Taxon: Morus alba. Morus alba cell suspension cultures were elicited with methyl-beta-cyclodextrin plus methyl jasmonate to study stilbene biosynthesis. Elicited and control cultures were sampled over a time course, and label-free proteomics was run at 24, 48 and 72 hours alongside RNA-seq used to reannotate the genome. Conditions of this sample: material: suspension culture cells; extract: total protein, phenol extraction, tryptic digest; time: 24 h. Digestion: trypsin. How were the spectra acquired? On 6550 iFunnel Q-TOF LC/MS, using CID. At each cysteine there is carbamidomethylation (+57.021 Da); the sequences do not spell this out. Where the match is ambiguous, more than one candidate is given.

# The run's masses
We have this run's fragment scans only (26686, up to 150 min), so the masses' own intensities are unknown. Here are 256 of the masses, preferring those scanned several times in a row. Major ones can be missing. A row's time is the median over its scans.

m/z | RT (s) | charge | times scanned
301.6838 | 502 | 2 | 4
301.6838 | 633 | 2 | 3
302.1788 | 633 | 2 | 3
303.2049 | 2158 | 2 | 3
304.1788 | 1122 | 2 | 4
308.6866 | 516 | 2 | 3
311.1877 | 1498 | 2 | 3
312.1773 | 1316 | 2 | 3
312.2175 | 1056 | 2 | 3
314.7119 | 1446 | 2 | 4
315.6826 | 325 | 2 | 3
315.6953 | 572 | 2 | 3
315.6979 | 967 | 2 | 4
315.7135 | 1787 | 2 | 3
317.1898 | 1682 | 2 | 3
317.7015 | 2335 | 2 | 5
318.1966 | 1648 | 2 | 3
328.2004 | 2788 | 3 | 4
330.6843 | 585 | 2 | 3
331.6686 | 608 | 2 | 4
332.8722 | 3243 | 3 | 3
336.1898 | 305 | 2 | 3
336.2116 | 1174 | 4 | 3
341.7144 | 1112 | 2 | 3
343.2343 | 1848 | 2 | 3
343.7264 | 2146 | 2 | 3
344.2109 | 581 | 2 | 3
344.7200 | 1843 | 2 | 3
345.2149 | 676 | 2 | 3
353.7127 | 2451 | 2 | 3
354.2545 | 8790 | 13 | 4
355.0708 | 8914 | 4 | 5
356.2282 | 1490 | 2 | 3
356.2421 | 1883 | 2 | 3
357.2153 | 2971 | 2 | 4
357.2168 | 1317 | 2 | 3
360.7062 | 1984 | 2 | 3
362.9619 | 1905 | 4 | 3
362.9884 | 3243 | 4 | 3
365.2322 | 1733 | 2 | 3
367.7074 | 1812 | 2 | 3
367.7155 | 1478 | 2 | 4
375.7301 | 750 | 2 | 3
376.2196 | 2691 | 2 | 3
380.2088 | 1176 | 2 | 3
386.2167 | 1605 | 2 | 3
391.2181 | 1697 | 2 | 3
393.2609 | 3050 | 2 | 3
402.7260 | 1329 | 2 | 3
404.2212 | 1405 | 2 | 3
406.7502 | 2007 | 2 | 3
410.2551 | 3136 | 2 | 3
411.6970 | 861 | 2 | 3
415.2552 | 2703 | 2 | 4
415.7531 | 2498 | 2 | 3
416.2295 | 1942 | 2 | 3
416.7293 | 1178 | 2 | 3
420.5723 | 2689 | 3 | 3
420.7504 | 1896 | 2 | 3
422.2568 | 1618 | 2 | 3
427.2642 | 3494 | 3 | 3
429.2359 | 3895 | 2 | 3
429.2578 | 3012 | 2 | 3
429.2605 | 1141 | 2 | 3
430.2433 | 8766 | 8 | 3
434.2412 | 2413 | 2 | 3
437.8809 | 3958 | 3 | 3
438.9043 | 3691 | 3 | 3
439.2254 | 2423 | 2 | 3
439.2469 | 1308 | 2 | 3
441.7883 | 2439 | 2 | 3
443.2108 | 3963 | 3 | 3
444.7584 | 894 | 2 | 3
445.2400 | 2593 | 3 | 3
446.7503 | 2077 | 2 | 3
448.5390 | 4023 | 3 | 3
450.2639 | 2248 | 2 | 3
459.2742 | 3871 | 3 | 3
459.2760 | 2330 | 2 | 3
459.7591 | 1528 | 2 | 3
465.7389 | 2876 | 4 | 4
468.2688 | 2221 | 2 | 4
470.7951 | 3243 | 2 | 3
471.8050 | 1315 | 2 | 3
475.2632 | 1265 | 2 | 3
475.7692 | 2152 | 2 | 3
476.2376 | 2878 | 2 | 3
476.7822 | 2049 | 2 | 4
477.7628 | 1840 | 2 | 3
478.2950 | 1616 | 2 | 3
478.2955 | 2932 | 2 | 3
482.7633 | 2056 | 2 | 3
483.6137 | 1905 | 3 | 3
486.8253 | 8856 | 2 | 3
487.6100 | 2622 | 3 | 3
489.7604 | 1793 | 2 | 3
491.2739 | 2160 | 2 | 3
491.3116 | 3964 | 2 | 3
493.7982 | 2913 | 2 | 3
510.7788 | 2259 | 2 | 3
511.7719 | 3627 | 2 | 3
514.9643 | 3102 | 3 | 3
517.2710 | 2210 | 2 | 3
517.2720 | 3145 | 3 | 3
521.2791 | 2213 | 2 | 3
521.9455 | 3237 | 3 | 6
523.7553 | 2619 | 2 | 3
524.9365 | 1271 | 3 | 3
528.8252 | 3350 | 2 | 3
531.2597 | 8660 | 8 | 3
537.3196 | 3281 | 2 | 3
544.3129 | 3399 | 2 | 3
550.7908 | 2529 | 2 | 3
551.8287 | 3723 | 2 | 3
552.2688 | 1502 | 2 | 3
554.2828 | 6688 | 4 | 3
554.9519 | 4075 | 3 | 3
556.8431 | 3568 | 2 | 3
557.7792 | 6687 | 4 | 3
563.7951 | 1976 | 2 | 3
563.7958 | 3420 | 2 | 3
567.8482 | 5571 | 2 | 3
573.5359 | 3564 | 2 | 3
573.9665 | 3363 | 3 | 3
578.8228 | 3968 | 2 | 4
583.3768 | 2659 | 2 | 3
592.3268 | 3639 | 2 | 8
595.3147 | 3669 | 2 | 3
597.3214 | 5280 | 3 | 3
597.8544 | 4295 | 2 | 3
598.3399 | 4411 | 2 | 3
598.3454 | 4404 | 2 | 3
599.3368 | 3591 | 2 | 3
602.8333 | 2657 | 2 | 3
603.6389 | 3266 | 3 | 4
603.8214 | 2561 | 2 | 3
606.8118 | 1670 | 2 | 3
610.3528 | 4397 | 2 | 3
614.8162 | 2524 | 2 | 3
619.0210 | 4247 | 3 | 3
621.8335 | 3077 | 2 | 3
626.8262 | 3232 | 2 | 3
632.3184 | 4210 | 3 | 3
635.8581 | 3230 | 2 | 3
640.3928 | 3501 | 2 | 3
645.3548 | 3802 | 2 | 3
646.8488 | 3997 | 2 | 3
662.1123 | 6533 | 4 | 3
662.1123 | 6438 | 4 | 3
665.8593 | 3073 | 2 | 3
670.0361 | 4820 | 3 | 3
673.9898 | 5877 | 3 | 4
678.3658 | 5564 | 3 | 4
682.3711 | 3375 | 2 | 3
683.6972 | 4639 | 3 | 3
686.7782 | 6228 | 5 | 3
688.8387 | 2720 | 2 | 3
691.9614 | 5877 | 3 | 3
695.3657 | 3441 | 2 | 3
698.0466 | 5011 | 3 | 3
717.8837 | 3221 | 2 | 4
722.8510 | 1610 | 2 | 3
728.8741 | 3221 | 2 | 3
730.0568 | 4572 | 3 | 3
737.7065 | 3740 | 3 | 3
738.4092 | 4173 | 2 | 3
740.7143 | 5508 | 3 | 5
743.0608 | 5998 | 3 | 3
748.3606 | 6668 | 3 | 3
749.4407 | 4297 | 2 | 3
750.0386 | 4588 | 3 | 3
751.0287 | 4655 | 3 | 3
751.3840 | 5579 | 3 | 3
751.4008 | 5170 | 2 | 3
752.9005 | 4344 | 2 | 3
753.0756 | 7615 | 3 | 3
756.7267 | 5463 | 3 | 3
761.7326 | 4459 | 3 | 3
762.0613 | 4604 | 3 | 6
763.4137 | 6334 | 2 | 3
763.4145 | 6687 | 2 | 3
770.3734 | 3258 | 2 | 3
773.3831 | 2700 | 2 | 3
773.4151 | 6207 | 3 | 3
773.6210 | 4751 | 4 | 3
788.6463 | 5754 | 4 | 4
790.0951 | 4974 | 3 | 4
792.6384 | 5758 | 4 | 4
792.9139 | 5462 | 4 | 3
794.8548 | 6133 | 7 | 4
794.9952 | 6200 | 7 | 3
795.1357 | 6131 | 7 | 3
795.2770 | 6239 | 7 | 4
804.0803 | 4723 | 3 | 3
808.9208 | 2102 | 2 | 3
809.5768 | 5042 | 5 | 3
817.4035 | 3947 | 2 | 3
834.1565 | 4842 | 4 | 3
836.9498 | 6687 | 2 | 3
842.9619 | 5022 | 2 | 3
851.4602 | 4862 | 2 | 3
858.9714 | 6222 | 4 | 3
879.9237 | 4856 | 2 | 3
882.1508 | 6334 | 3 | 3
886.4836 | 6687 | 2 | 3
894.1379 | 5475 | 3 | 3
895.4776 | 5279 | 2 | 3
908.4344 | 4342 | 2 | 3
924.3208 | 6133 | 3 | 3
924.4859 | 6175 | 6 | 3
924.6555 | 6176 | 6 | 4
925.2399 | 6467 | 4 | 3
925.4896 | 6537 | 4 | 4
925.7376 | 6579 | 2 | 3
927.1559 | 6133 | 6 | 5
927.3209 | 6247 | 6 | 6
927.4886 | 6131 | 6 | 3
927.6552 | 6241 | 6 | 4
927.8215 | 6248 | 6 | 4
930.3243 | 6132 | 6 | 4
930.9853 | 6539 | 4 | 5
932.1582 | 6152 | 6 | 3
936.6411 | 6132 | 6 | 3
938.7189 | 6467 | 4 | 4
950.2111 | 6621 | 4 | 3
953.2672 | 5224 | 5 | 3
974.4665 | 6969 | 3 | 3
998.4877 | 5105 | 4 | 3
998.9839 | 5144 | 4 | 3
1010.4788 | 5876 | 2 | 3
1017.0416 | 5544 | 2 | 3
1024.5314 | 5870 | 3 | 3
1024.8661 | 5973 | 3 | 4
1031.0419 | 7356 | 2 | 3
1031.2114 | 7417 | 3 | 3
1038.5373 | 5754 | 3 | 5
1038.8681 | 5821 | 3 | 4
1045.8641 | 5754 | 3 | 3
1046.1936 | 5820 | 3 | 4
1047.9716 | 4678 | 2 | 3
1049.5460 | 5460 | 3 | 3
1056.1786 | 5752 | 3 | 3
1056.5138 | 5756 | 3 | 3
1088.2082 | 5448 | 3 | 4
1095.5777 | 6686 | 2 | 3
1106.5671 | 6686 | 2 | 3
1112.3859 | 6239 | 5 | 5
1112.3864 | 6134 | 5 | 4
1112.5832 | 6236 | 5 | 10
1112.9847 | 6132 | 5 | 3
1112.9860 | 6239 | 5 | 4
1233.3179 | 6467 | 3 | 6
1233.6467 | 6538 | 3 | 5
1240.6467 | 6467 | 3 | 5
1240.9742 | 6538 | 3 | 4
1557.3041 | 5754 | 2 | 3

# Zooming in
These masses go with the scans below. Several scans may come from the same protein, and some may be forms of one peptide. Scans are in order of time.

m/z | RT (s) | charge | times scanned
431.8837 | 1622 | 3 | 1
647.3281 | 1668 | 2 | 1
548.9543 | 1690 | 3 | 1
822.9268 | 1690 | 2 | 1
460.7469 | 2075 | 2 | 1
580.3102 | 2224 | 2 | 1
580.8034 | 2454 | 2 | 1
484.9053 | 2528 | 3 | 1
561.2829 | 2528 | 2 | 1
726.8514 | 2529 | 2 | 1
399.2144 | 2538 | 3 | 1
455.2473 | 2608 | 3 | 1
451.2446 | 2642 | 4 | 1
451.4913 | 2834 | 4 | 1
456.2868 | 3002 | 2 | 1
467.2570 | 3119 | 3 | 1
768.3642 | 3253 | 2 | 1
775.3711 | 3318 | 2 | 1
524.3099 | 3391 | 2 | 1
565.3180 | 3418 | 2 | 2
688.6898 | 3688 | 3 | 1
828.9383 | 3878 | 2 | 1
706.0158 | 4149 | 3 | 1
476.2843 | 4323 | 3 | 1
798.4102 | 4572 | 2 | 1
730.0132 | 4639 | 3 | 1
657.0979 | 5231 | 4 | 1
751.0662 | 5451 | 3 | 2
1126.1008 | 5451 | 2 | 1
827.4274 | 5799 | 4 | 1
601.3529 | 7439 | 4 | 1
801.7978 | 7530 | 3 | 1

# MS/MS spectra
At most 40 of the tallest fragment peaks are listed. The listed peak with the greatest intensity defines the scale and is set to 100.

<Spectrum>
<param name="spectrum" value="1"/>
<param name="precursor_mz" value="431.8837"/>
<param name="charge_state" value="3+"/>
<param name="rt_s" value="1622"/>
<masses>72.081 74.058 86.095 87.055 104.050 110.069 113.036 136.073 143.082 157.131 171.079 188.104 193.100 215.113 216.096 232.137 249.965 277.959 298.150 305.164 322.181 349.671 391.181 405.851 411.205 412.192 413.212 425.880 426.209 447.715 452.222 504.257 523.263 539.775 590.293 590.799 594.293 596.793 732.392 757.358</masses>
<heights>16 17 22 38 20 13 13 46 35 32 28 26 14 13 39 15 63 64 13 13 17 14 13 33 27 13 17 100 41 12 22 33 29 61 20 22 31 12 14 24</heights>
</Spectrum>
What each peak is: y2 +GR at 232.14, y4 +GY at 452.22, y5 +A at 523.26, y6 +A at 594.29, y7 +Y at 757.36, y8^2 +H at 447.72, y9^2 +L at 504.26, y10^2 +A at 539.78, y11^2 +T at 590.29, b2 +NT at 216.10, y2-17 at 215.11, a1 at 87.06, a2 at 188.10, precursor-18^3 at 425.88, precursor-17^3 at 426.21, internal AA at 143.08, imm(L/I) at 86.10, imm(H) at 110.07, imm(Y) at 136.07, y11^2 13C at 590.80
Best hit: NTALHYAAGYGR, 99%

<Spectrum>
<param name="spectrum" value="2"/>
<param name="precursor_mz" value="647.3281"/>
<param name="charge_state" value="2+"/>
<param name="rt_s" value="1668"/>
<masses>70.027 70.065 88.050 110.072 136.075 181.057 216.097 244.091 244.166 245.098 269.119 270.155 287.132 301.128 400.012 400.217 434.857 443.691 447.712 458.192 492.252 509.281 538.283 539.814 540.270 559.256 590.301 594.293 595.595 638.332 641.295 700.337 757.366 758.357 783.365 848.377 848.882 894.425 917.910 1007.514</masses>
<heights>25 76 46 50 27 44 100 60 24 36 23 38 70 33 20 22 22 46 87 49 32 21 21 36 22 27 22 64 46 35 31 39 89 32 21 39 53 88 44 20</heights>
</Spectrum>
Same neutral mass as scan 1, at another charge. Shared peaks include that scan's b2, y6, y7, y8^2 and y11^2.
What each peak is: y6 at 594.29, y7 +Y at 757.37, y8 +H at 894.43, y8^2 at 447.71, y9 +L at 1007.51, y11^2 +TA at 590.30, b2 +NT at 216.10, b3 +A at 287.13, b4 +L at 400.22, b6 +HY at 700.34, internal HY at 301.13, imm(H) at 110.07, imm(Y) at 136.08
Best hit: NTALHYAAGYGR, 90%

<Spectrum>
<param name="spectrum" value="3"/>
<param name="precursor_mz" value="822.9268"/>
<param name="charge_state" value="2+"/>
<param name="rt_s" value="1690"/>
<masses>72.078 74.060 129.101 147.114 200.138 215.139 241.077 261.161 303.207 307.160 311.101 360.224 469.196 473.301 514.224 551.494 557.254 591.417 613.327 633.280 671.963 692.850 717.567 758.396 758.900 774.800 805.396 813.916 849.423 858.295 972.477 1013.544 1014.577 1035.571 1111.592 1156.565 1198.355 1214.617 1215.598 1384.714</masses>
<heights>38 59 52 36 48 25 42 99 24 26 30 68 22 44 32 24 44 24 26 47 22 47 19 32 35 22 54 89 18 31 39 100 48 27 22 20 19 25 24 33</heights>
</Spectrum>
What each peak is: y1 +K at 147.11, y2 +N at 261.16, y3 +V at 360.22, y4 +I at 473.30, y9 at 1013.54, y11 +SN at 1214.62, y14^2 +STL at 758.40, b9 at 972.48, b13 at 1384.71, b13^2 at 692.85, y1-18 at 129.10, precursor-18^2 at 813.92, imm(T) at 74.06, y14^2 13C at 758.90
Best hit: ESTLSNPDKAEIVNK, 99%

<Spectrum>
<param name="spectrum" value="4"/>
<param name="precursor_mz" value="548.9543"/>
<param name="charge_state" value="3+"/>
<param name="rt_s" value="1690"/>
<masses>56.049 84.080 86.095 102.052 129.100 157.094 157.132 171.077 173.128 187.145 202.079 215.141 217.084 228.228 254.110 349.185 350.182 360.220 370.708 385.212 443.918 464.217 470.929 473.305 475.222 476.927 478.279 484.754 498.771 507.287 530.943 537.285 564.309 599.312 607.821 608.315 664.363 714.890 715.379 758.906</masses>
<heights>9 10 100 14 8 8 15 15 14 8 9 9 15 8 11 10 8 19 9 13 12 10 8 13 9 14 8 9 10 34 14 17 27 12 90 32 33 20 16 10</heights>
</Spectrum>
What each peak is: y3 +VNK at 360.22, y4 +I at 473.31, y9^2 at 507.29, y10^2 +N at 564.31, y11^2 +S at 607.82, y12^2 +L at 664.36, y13^2 +T at 714.89, y13^3 at 476.93, b2 +ES at 217.08, y9-17^2 at 498.77, y11-17^2 at 599.31, internal TL-28 at 187.15, internal TL at 215.14, imm(K-17) at 84.08, imm(L/I) at 86.10
Best hit: ESTLSNPDKAEIVNK, 99%

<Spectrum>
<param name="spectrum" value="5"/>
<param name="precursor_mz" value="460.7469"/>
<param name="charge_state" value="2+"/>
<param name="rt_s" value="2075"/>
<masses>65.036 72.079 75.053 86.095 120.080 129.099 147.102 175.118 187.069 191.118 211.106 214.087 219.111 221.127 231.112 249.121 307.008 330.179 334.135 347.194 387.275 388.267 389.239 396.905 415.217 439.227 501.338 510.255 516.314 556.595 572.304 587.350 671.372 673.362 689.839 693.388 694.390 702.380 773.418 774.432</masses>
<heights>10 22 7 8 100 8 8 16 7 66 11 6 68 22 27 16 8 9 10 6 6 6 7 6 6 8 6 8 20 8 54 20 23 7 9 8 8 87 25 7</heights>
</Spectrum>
What each peak is: y1 +R at 175.12, y3 +IV at 387.28, y4 +E at 516.31, y5 +A at 587.35, y6 +D at 702.38, y7 +A at 773.42, b2 +FA at 219.11, b3 +D at 334.14, a2 at 191.12, imm(V) at 72.08, imm(L/I) at 86.10, imm(F) at 120.08
Best hit: FADAEIVR, 99%

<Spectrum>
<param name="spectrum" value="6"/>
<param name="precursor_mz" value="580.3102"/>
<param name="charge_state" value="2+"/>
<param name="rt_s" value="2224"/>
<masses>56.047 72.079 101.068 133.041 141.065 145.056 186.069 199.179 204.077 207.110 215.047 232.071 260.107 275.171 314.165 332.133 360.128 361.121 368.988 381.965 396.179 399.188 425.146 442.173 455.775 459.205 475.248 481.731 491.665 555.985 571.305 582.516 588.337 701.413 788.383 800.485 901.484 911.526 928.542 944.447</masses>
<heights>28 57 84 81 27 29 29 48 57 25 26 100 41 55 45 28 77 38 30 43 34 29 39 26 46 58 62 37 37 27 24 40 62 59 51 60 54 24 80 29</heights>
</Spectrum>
What each peak is: y3 +GAK at 275.17, y5 +EA at 475.25, y6 +L at 588.34, y7 +L at 701.41, y8 +V at 800.49, y9 +Q at 928.54, b2 +CA at 232.07, b3 +Q at 360.13, b4 +V at 459.21, y9-17 at 911.53, y9-18^2 at 455.78, b4-17 at 442.17, a1 at 133.04, a2 at 204.08, a3 at 332.13, precursor-18^2 at 571.31, imm(V) at 72.08
Best hit: CAQVLLEAGAK, 99%

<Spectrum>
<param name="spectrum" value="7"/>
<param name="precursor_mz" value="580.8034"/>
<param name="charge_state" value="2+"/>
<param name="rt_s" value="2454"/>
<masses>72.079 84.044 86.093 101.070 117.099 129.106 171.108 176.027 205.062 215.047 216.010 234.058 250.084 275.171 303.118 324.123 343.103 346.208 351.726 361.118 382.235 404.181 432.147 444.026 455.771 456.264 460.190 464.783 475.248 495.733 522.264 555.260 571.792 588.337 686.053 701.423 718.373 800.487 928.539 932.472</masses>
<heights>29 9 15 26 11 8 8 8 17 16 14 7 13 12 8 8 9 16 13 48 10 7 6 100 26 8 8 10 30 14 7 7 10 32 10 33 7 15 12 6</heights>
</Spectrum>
Relative to scan 6, this peptide measures about 0.99 Da heavier. Recurring here: that scan's y3, y5, y6, y7 and y8. Moved by the same mass: that scan's b3 to 361.12, b4 to 460.19.
What each peak is: y3 +GAK at 275.17, y4 +A at 346.21, y5 +E at 475.25, y6 +L at 588.34, y7 +L at 701.42, y8 +V at 800.49, b3 +CAQ[Deamidated] at 361.12, b4 +V at 460.19, y9-18^2 at 456.26, b3-18 at 343.10, b5-18 at 555.26, precursor-18^2 at 571.79, imm(V) at 72.08, imm(E-18) at 84.04
Best hit: CAQ[Deamidated]VLLEAGAK, 90%

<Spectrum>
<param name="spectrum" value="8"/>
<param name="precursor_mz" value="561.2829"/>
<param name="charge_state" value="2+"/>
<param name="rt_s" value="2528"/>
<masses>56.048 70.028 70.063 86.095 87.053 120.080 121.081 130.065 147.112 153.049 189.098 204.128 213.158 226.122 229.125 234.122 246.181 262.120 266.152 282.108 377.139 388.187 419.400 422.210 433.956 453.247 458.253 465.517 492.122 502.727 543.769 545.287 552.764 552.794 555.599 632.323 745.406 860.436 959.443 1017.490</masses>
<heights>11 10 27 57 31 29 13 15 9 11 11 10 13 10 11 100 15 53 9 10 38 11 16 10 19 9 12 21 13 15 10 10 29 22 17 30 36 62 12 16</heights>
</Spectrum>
What each peak is: y1 +K at 147.11, y2 +V at 246.18, y4 +PD at 458.25, y5 +S at 545.29, y6 +S at 632.32, y7 +L at 745.41, y8 +D at 860.44, b2 +NF at 262.12, b3 +D at 377.14, y8-17^2 at 422.21, a2 at 234.12, precursor-17^2 at 552.76, imm(P) at 70.06, imm(L/I) at 86.10, imm(F) at 120.08
Best hit: NFDLSSPDVK, 90%

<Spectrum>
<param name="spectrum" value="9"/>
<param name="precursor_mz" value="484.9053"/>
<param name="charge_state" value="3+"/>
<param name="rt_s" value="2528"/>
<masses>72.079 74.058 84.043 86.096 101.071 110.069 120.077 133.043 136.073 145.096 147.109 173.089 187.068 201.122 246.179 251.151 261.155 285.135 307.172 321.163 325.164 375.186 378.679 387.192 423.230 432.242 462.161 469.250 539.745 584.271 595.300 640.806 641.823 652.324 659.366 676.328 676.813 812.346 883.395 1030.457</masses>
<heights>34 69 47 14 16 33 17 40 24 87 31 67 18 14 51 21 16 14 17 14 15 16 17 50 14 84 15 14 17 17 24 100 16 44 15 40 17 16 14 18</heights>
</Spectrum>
What each peak is: y1 +K at 147.11, y1^2 at 74.06, y2 +V at 246.18, y4 +GE at 432.24, y5 +Y at 595.30, y6 +G at 652.32, y7 +C at 812.35, y8 +A at 883.40, y9 +F at 1030.46, y10^2 +H at 584.27, y11^2 +L at 640.81, y12^2 +A at 676.33, b2 +TA at 173.09, b4 +LH at 423.23, b10^2 at 539.75, a2 at 145.10, internal GE at 187.07, internal ALHF at 469.25, imm(V) at 72.08, imm(E-18) at 84.04, imm(L/I) at 86.10, imm(H) at 110.07, imm(F) at 120.08, imm(C(cam)) at 133.04, imm(Y) at 136.07
Best hit: TALHFACGYGEVK, 99%

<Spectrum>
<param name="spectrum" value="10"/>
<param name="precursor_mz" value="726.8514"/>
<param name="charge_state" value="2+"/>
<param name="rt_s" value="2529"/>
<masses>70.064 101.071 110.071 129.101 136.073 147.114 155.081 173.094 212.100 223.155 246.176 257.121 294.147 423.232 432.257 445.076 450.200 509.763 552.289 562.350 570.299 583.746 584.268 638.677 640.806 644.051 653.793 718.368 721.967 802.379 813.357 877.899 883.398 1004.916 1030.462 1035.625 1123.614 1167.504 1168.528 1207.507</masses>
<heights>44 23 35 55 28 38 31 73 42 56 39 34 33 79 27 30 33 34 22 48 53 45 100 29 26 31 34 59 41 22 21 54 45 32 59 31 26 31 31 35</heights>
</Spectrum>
The same neutral mass as scan 9, at another charge and at about the same time. The peaks in common include scan 9's b2, b4, y1, y8, y9, y10^2 and y11^2.
What each peak is: y1 +K at 147.11, y8 at 883.40, y9 +F at 1030.46, y10 +H at 1167.50, y10^2 at 584.27, y11^2 +L at 640.81, b2 +TA at 173.09, b4 +LH at 423.23, b5 +F at 570.30, b11 at 1207.51, b12^2 +V at 653.79, y1-18 at 129.10, b2-18 at 155.08, b5-18 at 552.29, imm(H) at 110.07, imm(Y) at 136.07
Best hit: TALHFACGYGEVK, 99%

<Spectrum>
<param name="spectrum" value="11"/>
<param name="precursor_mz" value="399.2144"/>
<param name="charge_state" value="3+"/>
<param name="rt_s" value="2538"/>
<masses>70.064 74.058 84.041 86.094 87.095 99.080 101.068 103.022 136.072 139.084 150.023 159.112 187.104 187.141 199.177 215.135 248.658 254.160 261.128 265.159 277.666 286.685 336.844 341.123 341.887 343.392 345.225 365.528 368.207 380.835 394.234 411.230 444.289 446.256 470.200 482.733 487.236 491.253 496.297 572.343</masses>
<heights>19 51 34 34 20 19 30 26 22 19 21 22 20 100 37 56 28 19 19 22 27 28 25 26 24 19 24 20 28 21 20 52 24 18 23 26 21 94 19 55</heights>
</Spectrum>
What each peak is: y4 at 496.30, y4^2 at 248.66, y7^2 +PDL at 411.23, y8^2 +C at 491.25, y9^3 +L at 365.53, b2 +TL at 215.14, y8-17^2 at 482.73, a2 at 187.14, imm(P) at 70.06, imm(L/I) at 86.09
Best hit: TLCPDLHIAR, 75%

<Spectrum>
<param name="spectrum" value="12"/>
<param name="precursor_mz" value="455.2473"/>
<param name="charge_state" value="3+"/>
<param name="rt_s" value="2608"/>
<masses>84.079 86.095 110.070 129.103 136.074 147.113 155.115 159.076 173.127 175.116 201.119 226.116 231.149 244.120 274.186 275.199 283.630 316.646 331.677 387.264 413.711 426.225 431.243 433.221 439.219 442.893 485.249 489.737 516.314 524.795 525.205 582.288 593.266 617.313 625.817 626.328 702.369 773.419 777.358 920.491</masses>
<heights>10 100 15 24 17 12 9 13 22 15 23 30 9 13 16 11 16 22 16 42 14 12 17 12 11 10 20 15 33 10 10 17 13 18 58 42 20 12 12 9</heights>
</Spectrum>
Against scan 5, the neutral mass is about 443.24 Da heavier. Shared peaks include that scan's y1, y4, y6 and y7. Shifted by that mass: that scan's b3 to 777.36 (b7 here).
What each peak is: y1 +R at 175.12, y2 +V at 274.19, y3 +I at 387.26, y4 +E at 516.31, y6 +DA at 702.37, y7 +A at 773.42, y8 +F at 920.49, y9^2 +K at 524.80, y11^2 +SD at 625.82, b2 +LS at 201.12, b6^2 at 331.68, b7 +D at 777.36, y11-17^2 at 617.31, b4-18 at 426.23, a2 at 173.13, imm(K-17) at 84.08, imm(L/I) at 86.10
Best hit: LSDKFADAEIVR, 99%

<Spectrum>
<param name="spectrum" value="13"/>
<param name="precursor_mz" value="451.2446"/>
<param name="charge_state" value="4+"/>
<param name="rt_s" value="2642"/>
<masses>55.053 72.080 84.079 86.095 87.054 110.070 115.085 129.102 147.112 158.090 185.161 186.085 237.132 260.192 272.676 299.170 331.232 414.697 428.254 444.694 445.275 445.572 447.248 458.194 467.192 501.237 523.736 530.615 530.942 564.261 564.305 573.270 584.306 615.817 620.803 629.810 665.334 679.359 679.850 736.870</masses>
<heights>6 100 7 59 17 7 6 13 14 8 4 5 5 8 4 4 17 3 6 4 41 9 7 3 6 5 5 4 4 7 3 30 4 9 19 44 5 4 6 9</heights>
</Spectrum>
What each peak is: y1 +K at 147.11, y2 +I at 260.19, y3 +A at 331.23, y4 +N at 445.28, y5^2 +V at 272.68, y11^2 at 584.31, y15^3 at 530.62, b9^2 at 501.24, b11^2 +GS at 573.27, b12^2 +L at 629.81, b13^2 +V at 679.36, y1-18 at 129.10, y4-17 at 428.25, b11-18^2 at 564.26, b12-18^2 at 620.80, internal NA-28 at 158.09, internal NA at 186.09, internal VH at 237.13, internal NAI at 299.17, imm(V) at 72.08, imm(K-17) at 84.08, imm(L/I) at 86.10, imm(N) at 87.05, imm(H) at 110.07
Best hit: LVHGDLNDHGSLVNAIK, 99%

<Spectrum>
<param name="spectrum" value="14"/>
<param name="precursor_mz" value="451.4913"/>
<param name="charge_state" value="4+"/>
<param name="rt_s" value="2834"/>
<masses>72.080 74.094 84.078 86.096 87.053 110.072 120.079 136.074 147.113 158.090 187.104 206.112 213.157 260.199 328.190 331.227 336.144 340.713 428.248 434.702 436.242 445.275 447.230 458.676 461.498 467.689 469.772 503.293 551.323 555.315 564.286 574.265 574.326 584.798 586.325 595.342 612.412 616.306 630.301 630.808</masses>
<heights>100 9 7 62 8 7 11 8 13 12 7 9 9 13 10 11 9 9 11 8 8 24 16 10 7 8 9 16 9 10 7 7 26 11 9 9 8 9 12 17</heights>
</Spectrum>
Compared with scan 13, the neutral mass is about 0.99 Da heavier. Shared peaks include scan 13's y1, y2 and y4. Shifted by that mass, divided by the ion's charge: that scan's b12^2 to 630.30, y11^2 to 584.80.
What each peak is: y1 +K at 147.11, y2 +I at 260.20, y4 +NA at 445.28, y9^2 at 469.77, y11^2 +N[Deamidated]D at 584.80, b2 +LV at 213.16, b12^2 at 630.30, y4-17 at 428.25, precursor-17^4 at 447.23, imm(V) at 72.08, imm(L/I) at 86.10, imm(N) at 87.05, imm(H) at 110.07, b12^2 13C at 630.81
Best hit: LVHGDLN[Deamidated]DHGSLVNAIK, 85%

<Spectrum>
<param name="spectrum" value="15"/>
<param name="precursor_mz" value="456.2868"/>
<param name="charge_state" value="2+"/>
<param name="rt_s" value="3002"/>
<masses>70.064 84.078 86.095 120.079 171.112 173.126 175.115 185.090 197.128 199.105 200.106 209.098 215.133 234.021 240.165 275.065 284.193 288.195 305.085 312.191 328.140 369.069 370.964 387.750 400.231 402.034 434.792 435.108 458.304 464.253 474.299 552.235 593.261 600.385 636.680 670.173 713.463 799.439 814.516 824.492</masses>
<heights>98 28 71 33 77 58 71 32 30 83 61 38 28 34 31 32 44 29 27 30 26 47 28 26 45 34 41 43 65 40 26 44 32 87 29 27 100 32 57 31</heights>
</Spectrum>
What each peak is: y4 at 458.30, y6 +AA at 600.39, y7 +L at 713.46, y8 +T at 814.52, b2 +PT at 199.11, b3 +L at 312.19, a2 at 171.11, a3 at 284.19, imm(P) at 70.06, imm(L/I) at 86.10
Best hit: PTLAAGLIR, 98%

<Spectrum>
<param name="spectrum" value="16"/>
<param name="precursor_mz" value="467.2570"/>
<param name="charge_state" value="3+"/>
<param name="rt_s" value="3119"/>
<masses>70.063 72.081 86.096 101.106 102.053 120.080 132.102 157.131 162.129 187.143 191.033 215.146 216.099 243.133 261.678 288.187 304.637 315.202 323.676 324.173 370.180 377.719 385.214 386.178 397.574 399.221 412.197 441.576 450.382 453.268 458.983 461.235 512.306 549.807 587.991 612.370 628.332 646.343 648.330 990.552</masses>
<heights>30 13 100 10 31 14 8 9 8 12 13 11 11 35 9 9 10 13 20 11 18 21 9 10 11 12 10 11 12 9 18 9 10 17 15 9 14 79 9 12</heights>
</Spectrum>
What each peak is: y6 at 646.34, y6^2 at 323.68, y10^2 at 549.81, b4 at 399.22, b5 +L at 512.31, y6-18 at 628.33, a2 at 187.14, internal LE at 243.13, internal PLLE at 453.27, imm(P) at 70.06, imm(V) at 72.08, imm(L/I) at 86.10, imm(K) at 101.11
Best hit: ITSPLLEPSSVEK, 75%

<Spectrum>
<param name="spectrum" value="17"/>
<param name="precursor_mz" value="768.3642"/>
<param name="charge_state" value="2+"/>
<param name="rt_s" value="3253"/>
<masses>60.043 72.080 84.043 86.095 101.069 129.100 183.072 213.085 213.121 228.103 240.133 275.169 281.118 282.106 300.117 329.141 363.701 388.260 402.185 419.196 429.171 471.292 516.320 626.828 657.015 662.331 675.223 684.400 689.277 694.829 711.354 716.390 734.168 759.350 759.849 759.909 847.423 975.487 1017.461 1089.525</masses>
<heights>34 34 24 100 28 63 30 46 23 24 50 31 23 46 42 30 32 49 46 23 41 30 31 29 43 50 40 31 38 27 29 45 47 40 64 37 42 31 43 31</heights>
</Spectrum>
What each peak is: y2 +QK at 275.17, y3 +L at 388.26, y6 +AEQ at 716.39, y7 +M at 847.42, y8 +Q at 975.49, y9 +N at 1089.53, b2 +DP at 213.09, b3 +S at 300.12, b6 +FNQ at 689.28, y1-18 at 129.10, b3-18 at 282.11, b4-18 at 429.17, precursor-18^2 at 759.35, precursor-17^2 at 759.85, internal AEQ at 329.14, imm(S) at 60.04, imm(E-18) at 84.04, imm(L/I) at 86.10, imm(Q) at 101.07
Best hit: DPSFNQMAEQLQK, 99%

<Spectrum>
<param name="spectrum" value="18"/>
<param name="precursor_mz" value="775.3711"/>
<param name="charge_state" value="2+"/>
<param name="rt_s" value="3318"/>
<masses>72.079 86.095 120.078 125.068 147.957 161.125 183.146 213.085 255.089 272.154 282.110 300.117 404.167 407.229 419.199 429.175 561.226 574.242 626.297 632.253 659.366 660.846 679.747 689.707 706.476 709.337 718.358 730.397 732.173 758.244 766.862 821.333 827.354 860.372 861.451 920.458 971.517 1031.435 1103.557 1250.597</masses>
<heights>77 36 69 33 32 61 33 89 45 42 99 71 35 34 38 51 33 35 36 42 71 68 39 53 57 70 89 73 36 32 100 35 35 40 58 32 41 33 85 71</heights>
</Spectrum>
Compared with scan 17, this peptide measures about 14.01 Da heavier. Shared peaks include scan 17's b2 and b3. Moved by the same mass: that scan's y6 to 730.40, y7 to 861.45, y9 to 1103.56.
What each peak is: y1 +K[Methyl] at 161.13, y5 at 659.37, y6 +A at 730.40, y7 +M at 861.45, y9 +NQ at 1103.56, y10 +F at 1250.60, b2 +DP at 213.09, b3 +S at 300.12, b5 +FN at 561.23, y2-17 at 272.15, y12-17^2 at 709.34, b3-18 at 282.11, b4-18 at 429.18, precursor-17^2 at 766.86, imm(L/I) at 86.10, imm(F) at 120.08
Best hit: DPSFNQMAEQLQK[Methyl], 55%; DPSFNQMAE[Methyl]QLQK, 30%
Too few site-determining ions to place the modification firmly.

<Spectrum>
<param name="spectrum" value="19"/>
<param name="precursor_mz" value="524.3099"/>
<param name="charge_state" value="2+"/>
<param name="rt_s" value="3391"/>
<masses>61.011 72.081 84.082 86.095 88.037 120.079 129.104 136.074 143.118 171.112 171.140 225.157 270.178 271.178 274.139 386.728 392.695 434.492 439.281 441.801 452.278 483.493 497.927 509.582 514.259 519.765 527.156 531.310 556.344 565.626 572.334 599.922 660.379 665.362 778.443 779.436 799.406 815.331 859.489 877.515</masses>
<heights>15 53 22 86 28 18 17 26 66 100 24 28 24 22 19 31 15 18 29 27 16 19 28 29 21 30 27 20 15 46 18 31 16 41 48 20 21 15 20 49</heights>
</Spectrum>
What each peak is: y6 at 665.36, y7 +I at 778.44, y8 +V at 877.52, b2 +AV at 171.11, b3 +V at 270.18, y8-18 at 859.49, a2 at 143.12, imm(V) at 72.08, imm(K-17) at 84.08, imm(L/I) at 86.10, imm(F) at 120.08
Best hit: AVVINVTGFK, 85%

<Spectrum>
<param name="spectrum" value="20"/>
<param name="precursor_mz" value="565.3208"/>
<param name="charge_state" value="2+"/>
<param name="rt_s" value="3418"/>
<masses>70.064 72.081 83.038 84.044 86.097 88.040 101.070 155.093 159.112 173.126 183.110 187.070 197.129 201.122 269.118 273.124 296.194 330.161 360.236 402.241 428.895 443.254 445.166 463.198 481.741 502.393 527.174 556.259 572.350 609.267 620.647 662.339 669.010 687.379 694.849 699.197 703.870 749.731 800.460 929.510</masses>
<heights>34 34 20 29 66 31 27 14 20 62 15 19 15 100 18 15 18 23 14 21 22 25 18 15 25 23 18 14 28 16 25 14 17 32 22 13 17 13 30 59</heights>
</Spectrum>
What each peak is: nothing assigned
Best hit: unknown

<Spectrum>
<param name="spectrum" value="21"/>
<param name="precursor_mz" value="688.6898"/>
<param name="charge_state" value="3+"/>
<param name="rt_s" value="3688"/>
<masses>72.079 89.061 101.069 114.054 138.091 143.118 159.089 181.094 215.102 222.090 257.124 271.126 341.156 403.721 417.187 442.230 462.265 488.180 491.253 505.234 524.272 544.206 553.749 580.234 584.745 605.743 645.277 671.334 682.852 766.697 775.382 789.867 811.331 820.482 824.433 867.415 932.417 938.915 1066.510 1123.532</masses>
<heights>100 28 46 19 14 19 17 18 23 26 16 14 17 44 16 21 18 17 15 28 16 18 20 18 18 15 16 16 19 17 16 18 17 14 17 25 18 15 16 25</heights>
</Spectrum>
What each peak is: y7 at 867.42, y9 +AQ at 1066.51, y10 +G at 1123.53, b4 at 442.23, b5-17 at 524.27, a1 at 101.07, internal GAQ at 257.12, internal QQFT at 505.23, imm(V) at 72.08
Best hit: QVDVVISTVGAQQFTDQTK, 90%

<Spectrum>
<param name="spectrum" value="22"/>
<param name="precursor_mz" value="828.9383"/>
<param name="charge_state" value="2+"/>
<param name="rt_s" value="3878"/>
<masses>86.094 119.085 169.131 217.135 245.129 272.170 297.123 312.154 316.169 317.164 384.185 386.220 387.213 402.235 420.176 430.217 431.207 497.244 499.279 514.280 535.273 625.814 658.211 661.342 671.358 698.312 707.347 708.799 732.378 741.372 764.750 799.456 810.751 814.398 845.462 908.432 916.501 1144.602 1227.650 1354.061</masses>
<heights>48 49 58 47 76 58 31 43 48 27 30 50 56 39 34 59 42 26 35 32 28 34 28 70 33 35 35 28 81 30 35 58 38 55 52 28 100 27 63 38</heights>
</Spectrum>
What each peak is: y2 +PR at 272.17, y3 +N at 386.22, y4 +Q at 514.28, y5 +F at 661.34, y6 +A at 732.38, y7 +L at 845.46, y8 +A at 916.50, y11 +PDV at 1227.65, y12^2 +N at 671.36, b2 +IM at 245.13, b3 +A at 316.17, b4 +N at 430.22, b7 +PDV at 741.37, y4-17 at 497.24, a2 at 217.14, internal PDV at 312.15, imm(L/I) at 86.09
Best hit: IMANPDVALAFQNPR, 90%

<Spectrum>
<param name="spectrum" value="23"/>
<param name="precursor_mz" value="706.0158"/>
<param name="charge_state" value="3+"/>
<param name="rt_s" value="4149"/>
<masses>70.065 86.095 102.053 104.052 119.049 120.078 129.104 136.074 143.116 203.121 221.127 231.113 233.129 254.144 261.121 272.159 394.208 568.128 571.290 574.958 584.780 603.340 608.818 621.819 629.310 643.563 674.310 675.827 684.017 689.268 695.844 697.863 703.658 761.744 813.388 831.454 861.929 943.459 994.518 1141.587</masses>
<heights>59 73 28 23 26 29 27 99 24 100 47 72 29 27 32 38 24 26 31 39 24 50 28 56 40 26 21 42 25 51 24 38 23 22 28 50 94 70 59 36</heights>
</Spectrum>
What each peak is: y8 at 994.52, y13^2 at 813.39, y14^2 +P at 861.93, y14^3 at 574.96, y15^2 +Y at 943.46, y15^3 at 629.31, b2 +MV at 231.11, y1-18 at 129.10, a2 at 203.12, internal YP-28 at 233.13, internal YP at 261.12, imm(P) at 70.07, imm(L/I) at 86.10, imm(M) at 104.05, imm(F) at 120.08, imm(Y) at 136.07
Best hit: MVYPYLPEEMRNPTTFK, 90%

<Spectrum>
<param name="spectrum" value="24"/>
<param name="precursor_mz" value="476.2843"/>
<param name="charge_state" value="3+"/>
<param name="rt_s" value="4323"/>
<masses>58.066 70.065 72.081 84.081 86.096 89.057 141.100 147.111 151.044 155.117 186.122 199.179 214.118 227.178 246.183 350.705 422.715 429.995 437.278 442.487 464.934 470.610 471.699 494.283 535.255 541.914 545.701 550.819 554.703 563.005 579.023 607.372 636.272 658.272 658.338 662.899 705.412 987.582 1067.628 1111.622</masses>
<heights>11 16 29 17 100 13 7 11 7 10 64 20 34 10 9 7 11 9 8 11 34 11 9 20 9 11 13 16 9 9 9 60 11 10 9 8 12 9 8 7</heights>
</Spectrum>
What each peak is: y1 +K at 147.11, y2 +V at 246.18, y6^2 at 350.71, y9^2 +SIS at 494.28, y10^2 +L at 550.82, y11^2 +I at 607.37, b2 +NV at 214.12, a2 at 186.12, precursor-17^3 at 470.61, imm(V) at 72.08, imm(K-17) at 84.08, imm(L/I) at 86.10
Best hit: NVILSISHAVFVK, 95%

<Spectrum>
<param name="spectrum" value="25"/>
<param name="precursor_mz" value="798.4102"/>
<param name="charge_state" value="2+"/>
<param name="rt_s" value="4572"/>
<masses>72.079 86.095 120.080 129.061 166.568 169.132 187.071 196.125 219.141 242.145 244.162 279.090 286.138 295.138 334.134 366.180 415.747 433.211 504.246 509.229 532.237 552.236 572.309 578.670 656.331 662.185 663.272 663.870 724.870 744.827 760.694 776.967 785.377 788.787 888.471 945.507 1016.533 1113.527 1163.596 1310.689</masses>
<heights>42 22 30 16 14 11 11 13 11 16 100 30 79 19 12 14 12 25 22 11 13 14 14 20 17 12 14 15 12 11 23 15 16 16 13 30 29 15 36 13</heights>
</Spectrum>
What each peak is: y2 +PK at 244.16, y8 at 888.47, y9 +G at 945.51, y10 +A at 1016.53, y11 +F at 1163.60, y12 +F at 1310.69, b2 +DA at 187.07, b3 +V at 286.14, b4 +F at 433.21, internal FFA at 366.18, imm(V) at 72.08, imm(L/I) at 86.10, imm(F) at 120.08
Best hit: DAVFFAGGPVYDIPK, 99%

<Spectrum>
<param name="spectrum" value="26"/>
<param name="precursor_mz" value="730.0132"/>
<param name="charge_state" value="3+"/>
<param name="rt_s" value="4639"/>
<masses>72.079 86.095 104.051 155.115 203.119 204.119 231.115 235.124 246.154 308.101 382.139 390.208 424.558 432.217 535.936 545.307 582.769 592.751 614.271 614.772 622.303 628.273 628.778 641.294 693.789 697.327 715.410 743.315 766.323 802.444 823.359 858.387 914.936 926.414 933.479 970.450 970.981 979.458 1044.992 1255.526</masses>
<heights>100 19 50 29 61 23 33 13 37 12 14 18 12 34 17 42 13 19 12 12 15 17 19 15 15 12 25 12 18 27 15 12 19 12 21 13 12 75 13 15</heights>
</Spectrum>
What each peak is: y2 +AR at 246.15, y4 +AD at 432.22, y5 +I at 545.31, y7 +GL at 715.41, y8 +S at 802.44, y9 +M at 933.48, y11^2 +CA at 582.77, y16^2 at 858.39, y17^2 +I at 914.94, y18^2 +E at 979.46, y19^2 +M at 1044.99, b2 +VM at 231.12, b10^2 at 592.75, b11 +A at 1255.53, b11^2 at 628.27, b12^2 +M at 693.79, y18-18^2 at 970.45, a2 at 203.12, imm(V) at 72.08, imm(L/I) at 86.10, imm(M) at 104.05, b11^2 13C at 628.78
Best hit: VMEIDEHIGCAMSGLIADAR, 99%

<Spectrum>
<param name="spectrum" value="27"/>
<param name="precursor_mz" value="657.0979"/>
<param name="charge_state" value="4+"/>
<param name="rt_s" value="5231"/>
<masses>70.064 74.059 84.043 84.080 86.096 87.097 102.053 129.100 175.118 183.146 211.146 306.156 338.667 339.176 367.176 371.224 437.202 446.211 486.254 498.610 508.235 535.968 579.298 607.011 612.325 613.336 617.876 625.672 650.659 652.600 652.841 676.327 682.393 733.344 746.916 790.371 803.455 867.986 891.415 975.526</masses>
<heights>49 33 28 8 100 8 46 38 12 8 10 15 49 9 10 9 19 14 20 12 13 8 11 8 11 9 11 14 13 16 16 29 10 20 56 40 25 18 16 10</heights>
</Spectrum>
What each peak is: y1 +R at 175.12, y2 +M at 306.16, y3 +M at 437.20, y4 +A at 508.24, y6 +PA at 676.33, y6^2 at 338.67, y7 +G at 733.34, y7^2 at 367.18, y8 +G at 790.37, y9 +T at 891.42, y9^2 at 446.21, b3 +IKE at 371.22, b4 +D at 486.25, b11^2 at 617.88, b12^2 +E at 682.39, b13^2 +E at 746.92, b14^2 +I at 803.46, b14^3 at 535.97, b15^2 +E at 867.99, b18^2 +TGG at 975.53, precursor-18^4 at 652.60, precursor-17^4 at 652.84, imm(P) at 70.06, imm(T) at 74.06, imm(K-17) at 84.08, imm(L/I) at 86.10, imm(L/I) 13C at 87.10
Best hit: IKEDPSLKPILEEIETGGPAAMMR, 99%

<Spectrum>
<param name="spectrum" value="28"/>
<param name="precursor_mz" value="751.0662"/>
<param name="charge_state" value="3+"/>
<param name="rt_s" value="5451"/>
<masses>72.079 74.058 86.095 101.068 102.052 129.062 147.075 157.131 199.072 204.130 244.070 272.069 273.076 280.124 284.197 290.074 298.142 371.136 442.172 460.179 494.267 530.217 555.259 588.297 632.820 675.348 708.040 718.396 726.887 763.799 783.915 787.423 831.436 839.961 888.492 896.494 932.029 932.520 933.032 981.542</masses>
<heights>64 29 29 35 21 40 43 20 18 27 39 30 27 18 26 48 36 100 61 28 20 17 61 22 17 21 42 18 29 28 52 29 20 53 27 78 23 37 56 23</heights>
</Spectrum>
What each peak is: y1^2 +K at 74.06, y2 +G at 204.13, y7 at 787.42, y8 +T at 888.49, y9^2 +V at 494.27, y14^2 at 726.89, y16^2 +LL at 839.96, y17^2 +L at 896.49, y18^2 +A at 932.03, y19^2 +V at 981.54, y20^3 +C at 708.04, b2 +EC at 290.07, b4 +VA at 460.18, b12^2 at 632.82, y16-17^2 at 831.44, b2-18 at 272.07, b3-18 at 371.14, b4-18 at 442.17, b5-18 at 555.26, b11-18^2 at 588.30, imm(V) at 72.08, imm(L/I) at 86.10
Best hit: ECVALLLEHGAAVTLQNLDGK, 90%

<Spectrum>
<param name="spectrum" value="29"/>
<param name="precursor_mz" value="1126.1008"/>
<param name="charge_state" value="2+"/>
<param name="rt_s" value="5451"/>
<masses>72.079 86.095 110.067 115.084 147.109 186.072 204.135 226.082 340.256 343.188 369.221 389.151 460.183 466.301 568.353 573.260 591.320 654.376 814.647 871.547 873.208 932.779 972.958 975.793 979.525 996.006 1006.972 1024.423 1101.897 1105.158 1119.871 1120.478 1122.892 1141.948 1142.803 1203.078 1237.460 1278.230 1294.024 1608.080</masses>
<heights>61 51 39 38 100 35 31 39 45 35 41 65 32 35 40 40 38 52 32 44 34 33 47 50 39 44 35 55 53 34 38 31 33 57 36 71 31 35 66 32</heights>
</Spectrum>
What each peak is: y2 +GK at 204.14, b3 +ECV at 389.15, b4 +A at 460.18, b5 +L at 573.26, imm(V) at 72.08, imm(L/I) at 86.10
Best hit: ECVALLLEHGAAVTLQNLDGK, 50%; CEVALLLEHGAAVTLQNLDGK, 10%
The peaks leave doubt about the order of one residue pair.

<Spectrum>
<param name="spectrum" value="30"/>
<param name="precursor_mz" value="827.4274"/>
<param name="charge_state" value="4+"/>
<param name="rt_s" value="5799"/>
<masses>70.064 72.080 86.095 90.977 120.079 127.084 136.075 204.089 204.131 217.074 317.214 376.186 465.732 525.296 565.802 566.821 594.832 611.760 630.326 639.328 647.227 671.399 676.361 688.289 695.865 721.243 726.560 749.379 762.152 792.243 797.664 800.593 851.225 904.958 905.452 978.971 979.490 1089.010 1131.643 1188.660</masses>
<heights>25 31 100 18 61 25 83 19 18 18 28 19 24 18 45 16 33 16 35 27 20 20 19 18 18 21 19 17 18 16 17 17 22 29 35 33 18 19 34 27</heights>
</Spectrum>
What each peak is: y2 +GK at 204.13, y3 +L at 317.21, y10 at 1131.64, y11 +G at 1188.66, y11^2 at 594.83, y12^2 +Y at 676.36, b6 at 671.40, b11^2 at 565.80, b12^2 +F at 639.33, b13^2 +L at 695.87, b17^2 at 904.96, b12-18^2 at 630.33, internal FLD at 376.19, imm(P) at 70.06, imm(V) at 72.08, imm(L/I) at 86.10, imm(F) at 120.08, imm(Y) at 136.08, b17^2 13C at 905.45
Best hit: LIHHAVDSGVTFLDTSDFYGPFTNEILLGK, 40%

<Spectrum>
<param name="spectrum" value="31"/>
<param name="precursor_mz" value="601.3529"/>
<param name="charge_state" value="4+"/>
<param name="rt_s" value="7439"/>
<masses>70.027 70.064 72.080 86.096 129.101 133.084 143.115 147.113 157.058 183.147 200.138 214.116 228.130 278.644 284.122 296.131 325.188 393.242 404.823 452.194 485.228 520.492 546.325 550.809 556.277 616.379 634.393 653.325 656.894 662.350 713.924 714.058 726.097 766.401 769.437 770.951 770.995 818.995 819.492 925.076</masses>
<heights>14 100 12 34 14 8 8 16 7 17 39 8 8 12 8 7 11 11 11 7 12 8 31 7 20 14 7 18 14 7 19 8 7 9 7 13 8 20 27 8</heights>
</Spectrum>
What each peak is: y1 +K at 147.11, y3 +FV at 393.24, y12^2 at 656.89, y13^2 +N at 713.92, y15^2 +PL at 819.00, y15^3 at 546.33, y17^3 +PL at 616.38, b2 +NI at 228.13, b4 +QE at 485.23, b5 +A at 556.28, b6 +P at 653.33, b7 +L at 766.40, y1-18 at 129.10, y7-18 at 769.44, a2 at 200.14, internal NV at 214.12, internal PLN at 325.19, internal PLPLNV at 634.39, imm(P) at 70.06, imm(V) at 72.08, imm(L/I) at 86.10, y15^2 13C at 819.49
Best hit: NIQEAPLPLNVILSISHAVFVK, 90%

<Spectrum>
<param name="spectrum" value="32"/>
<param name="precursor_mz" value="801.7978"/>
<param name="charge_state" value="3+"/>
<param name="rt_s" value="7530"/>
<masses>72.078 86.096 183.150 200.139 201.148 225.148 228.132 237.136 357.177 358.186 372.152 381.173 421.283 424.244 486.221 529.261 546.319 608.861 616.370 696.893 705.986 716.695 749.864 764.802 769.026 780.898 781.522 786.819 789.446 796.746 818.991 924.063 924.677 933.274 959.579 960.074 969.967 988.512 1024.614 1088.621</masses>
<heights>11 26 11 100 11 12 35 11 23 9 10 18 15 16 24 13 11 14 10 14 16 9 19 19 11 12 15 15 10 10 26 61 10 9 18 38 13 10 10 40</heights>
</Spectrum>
Against scan 31, the neutral mass is about 0.99 Da heavier. Shared peaks include scan 31's b2 and y15^2. Moved by the same mass: that scan's b4 to 486.22.
What each peak is: y15^2 at 818.99, y17^2 +PL at 924.06, y18^2 +A at 959.58, y20^2 +Q[Deamidated]E at 1088.62, b2 +NI at 228.13, b3 +Q[Deamidated] at 357.18, b4 +E at 486.22, a2 at 200.14, internal PLPL at 421.28, imm(L/I) at 86.10, y18^2 13C at 960.07
Best hit: NIQ[Deamidated]EAPLPLNVILSISHAVFVK, 60%

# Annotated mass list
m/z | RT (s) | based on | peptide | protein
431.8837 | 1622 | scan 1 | NTALHYAAGYGR | Ankyrin repeat domain-containing protein 2 (W9QLS3)
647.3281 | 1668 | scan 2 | NTALHYAAGYGR | Ankyrin repeat domain-containing protein 2 (W9QLS3)
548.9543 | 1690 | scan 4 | ESTLSNPDKAEIVNK | NmrA-like domain-containing protein (W9QRT5)
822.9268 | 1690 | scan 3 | ESTLSNPDKAEIVNK | NmrA-like domain-containing protein (W9QRT5)
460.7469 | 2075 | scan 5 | FADAEIVR | Uncharacterized protein (W9R7K2)
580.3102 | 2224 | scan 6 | CAQVLLEAGAK | Ankyrin repeat domain-containing protein 2 (W9QLS3)
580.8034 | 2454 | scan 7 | CAQ[Deamidated]VLLEAGAK | Ankyrin repeat domain-containing protein 2 (W9QLS3)
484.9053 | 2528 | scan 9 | TALHFACGYGEVK | Ankyrin repeat domain-containing protein 2 (W9QLS3)
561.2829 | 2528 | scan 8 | NFDLSSPDVK | Protein TIC 40, chloroplastic (W9R4M4)
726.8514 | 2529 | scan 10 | TALHFACGYGEVK | Ankyrin repeat domain-containing protein 2 (W9QLS3)
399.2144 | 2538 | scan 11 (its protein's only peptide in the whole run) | TLCPDLHIAR (uncertain) | Vacuolar protein sorting-associated protein 29 (W9RTS2), if the peptide is right (rests on one peptide)
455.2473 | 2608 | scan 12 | LSDKFADAEIVR | Uncharacterized protein (W9R7K2)
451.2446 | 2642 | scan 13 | LVHGDLNDHGSLVNAIK | NmrA-like domain-containing protein (W9QRT5)
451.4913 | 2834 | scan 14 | LVHGDLN[Deamidated]DHGSLVNAIK | NmrA-like domain-containing protein (W9QRT5)
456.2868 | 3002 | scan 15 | PTLAAGLIR | Peroxidase (W9RCB0)
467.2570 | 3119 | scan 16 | ITSPLLEPSSVEK (uncertain) | Proteasome subunit alpha type (W9RD00), if the peptide is right
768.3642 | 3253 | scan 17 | DPSFNQMAEQLQK | Ankyrin repeat domain-containing protein 2 (W9QLS3)
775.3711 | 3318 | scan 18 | DPSFNQMAEQLQK[Methyl] (site uncertain) | Ankyrin repeat domain-containing protein 2 (W9QLS3)
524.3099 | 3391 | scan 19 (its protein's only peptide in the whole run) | AVVINVTGFK | Pyrrolidone-carboxylate peptidase (W9S1N9) (rests on one peptide)
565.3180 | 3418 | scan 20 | not assigned | -
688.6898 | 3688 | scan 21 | QVDVVISTVGAQQFTDQTK | NmrA-like domain-containing protein (W9QRT5)
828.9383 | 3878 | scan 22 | IMANPDVALAFQNPR | Protein TIC 40, chloroplastic (W9R4M4)
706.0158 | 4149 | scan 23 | MVYPYLPEEMRNPTTFK | Protein TIC 40, chloroplastic (W9R4M4)
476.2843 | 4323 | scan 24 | NVILSISHAVFVK | NmrA-like domain-containing protein (W9QRT5)
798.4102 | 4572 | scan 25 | DAVFFAGGPVYDIPK | Peroxidase (W9RCB0)
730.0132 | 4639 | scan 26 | VMEIDEHIGCAMSGLIADAR | Proteasome subunit alpha type (W9RD00)
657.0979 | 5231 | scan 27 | IKEDPSLKPILEEIETGGPAAMMR | Ankyrin repeat domain-containing protein 2 (W9QLS3)
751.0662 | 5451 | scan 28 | ECVALLLEHGAAVTLQNLDGK | Ankyrin repeat domain-containing protein 2 (W9QLS3)
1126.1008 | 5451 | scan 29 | ECVALLLEHGAAVTLQNLDGK (uncertain) | Ankyrin repeat domain-containing protein 2 (W9QLS3), if the peptide is right
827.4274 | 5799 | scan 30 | LIHHAVDSGVTFLDTSDFYGPFTNEILLGK (only a guess) | -
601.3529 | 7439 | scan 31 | NIQEAPLPLNVILSISHAVFVK | NmrA-like domain-containing protein (W9QRT5)
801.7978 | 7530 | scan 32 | NIQ[Deamidated]EAPLPLNVILSISHAVFVK (uncertain) | NmrA-like domain-containing protein (W9QRT5), if the peptide is right

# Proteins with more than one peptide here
- Scans 1, 2, 6, 7, 9, 10, 17, 18, 27 and 28: 6 peptides of Ankyrin repeat domain-containing protein 2 (L484_013768, W9QLS3, Morus notabilis). These scans cover residues 157-169, 241-264, 341-364, 373-384 and 386-406 of its 430 residues. Scan 29 may belong here too.
- Scans 3, 4, 13, 14, 21, 24 and 31: 5 peptides of NmrA-like domain-containing protein (L484_018564, W9QRT5, Morus notabilis). These scans cover residues 139-153, 161-196 and 353-374 of its 410 residues. Scan 32 may belong here too.
- Scans 5 and 12: 2 peptides of Uncharacterized protein (L484_001701, W9R7K2, Morus notabilis). These scans cover residues 85-96 of its 385 residues.
- Scans 8, 22 and 23: 3 peptides of Protein TIC 40, chloroplastic (L484_009630, W9R4M4, Morus notabilis). These scans cover residues 273-289, 324-333 and 350-364 of its 391 residues.
- Scans 15 and 25: 2 peptides of Peroxidase (L484_013081, W9RCB0, Morus notabilis). These scans cover residues 84-92 and 160-174 of its 370 residues.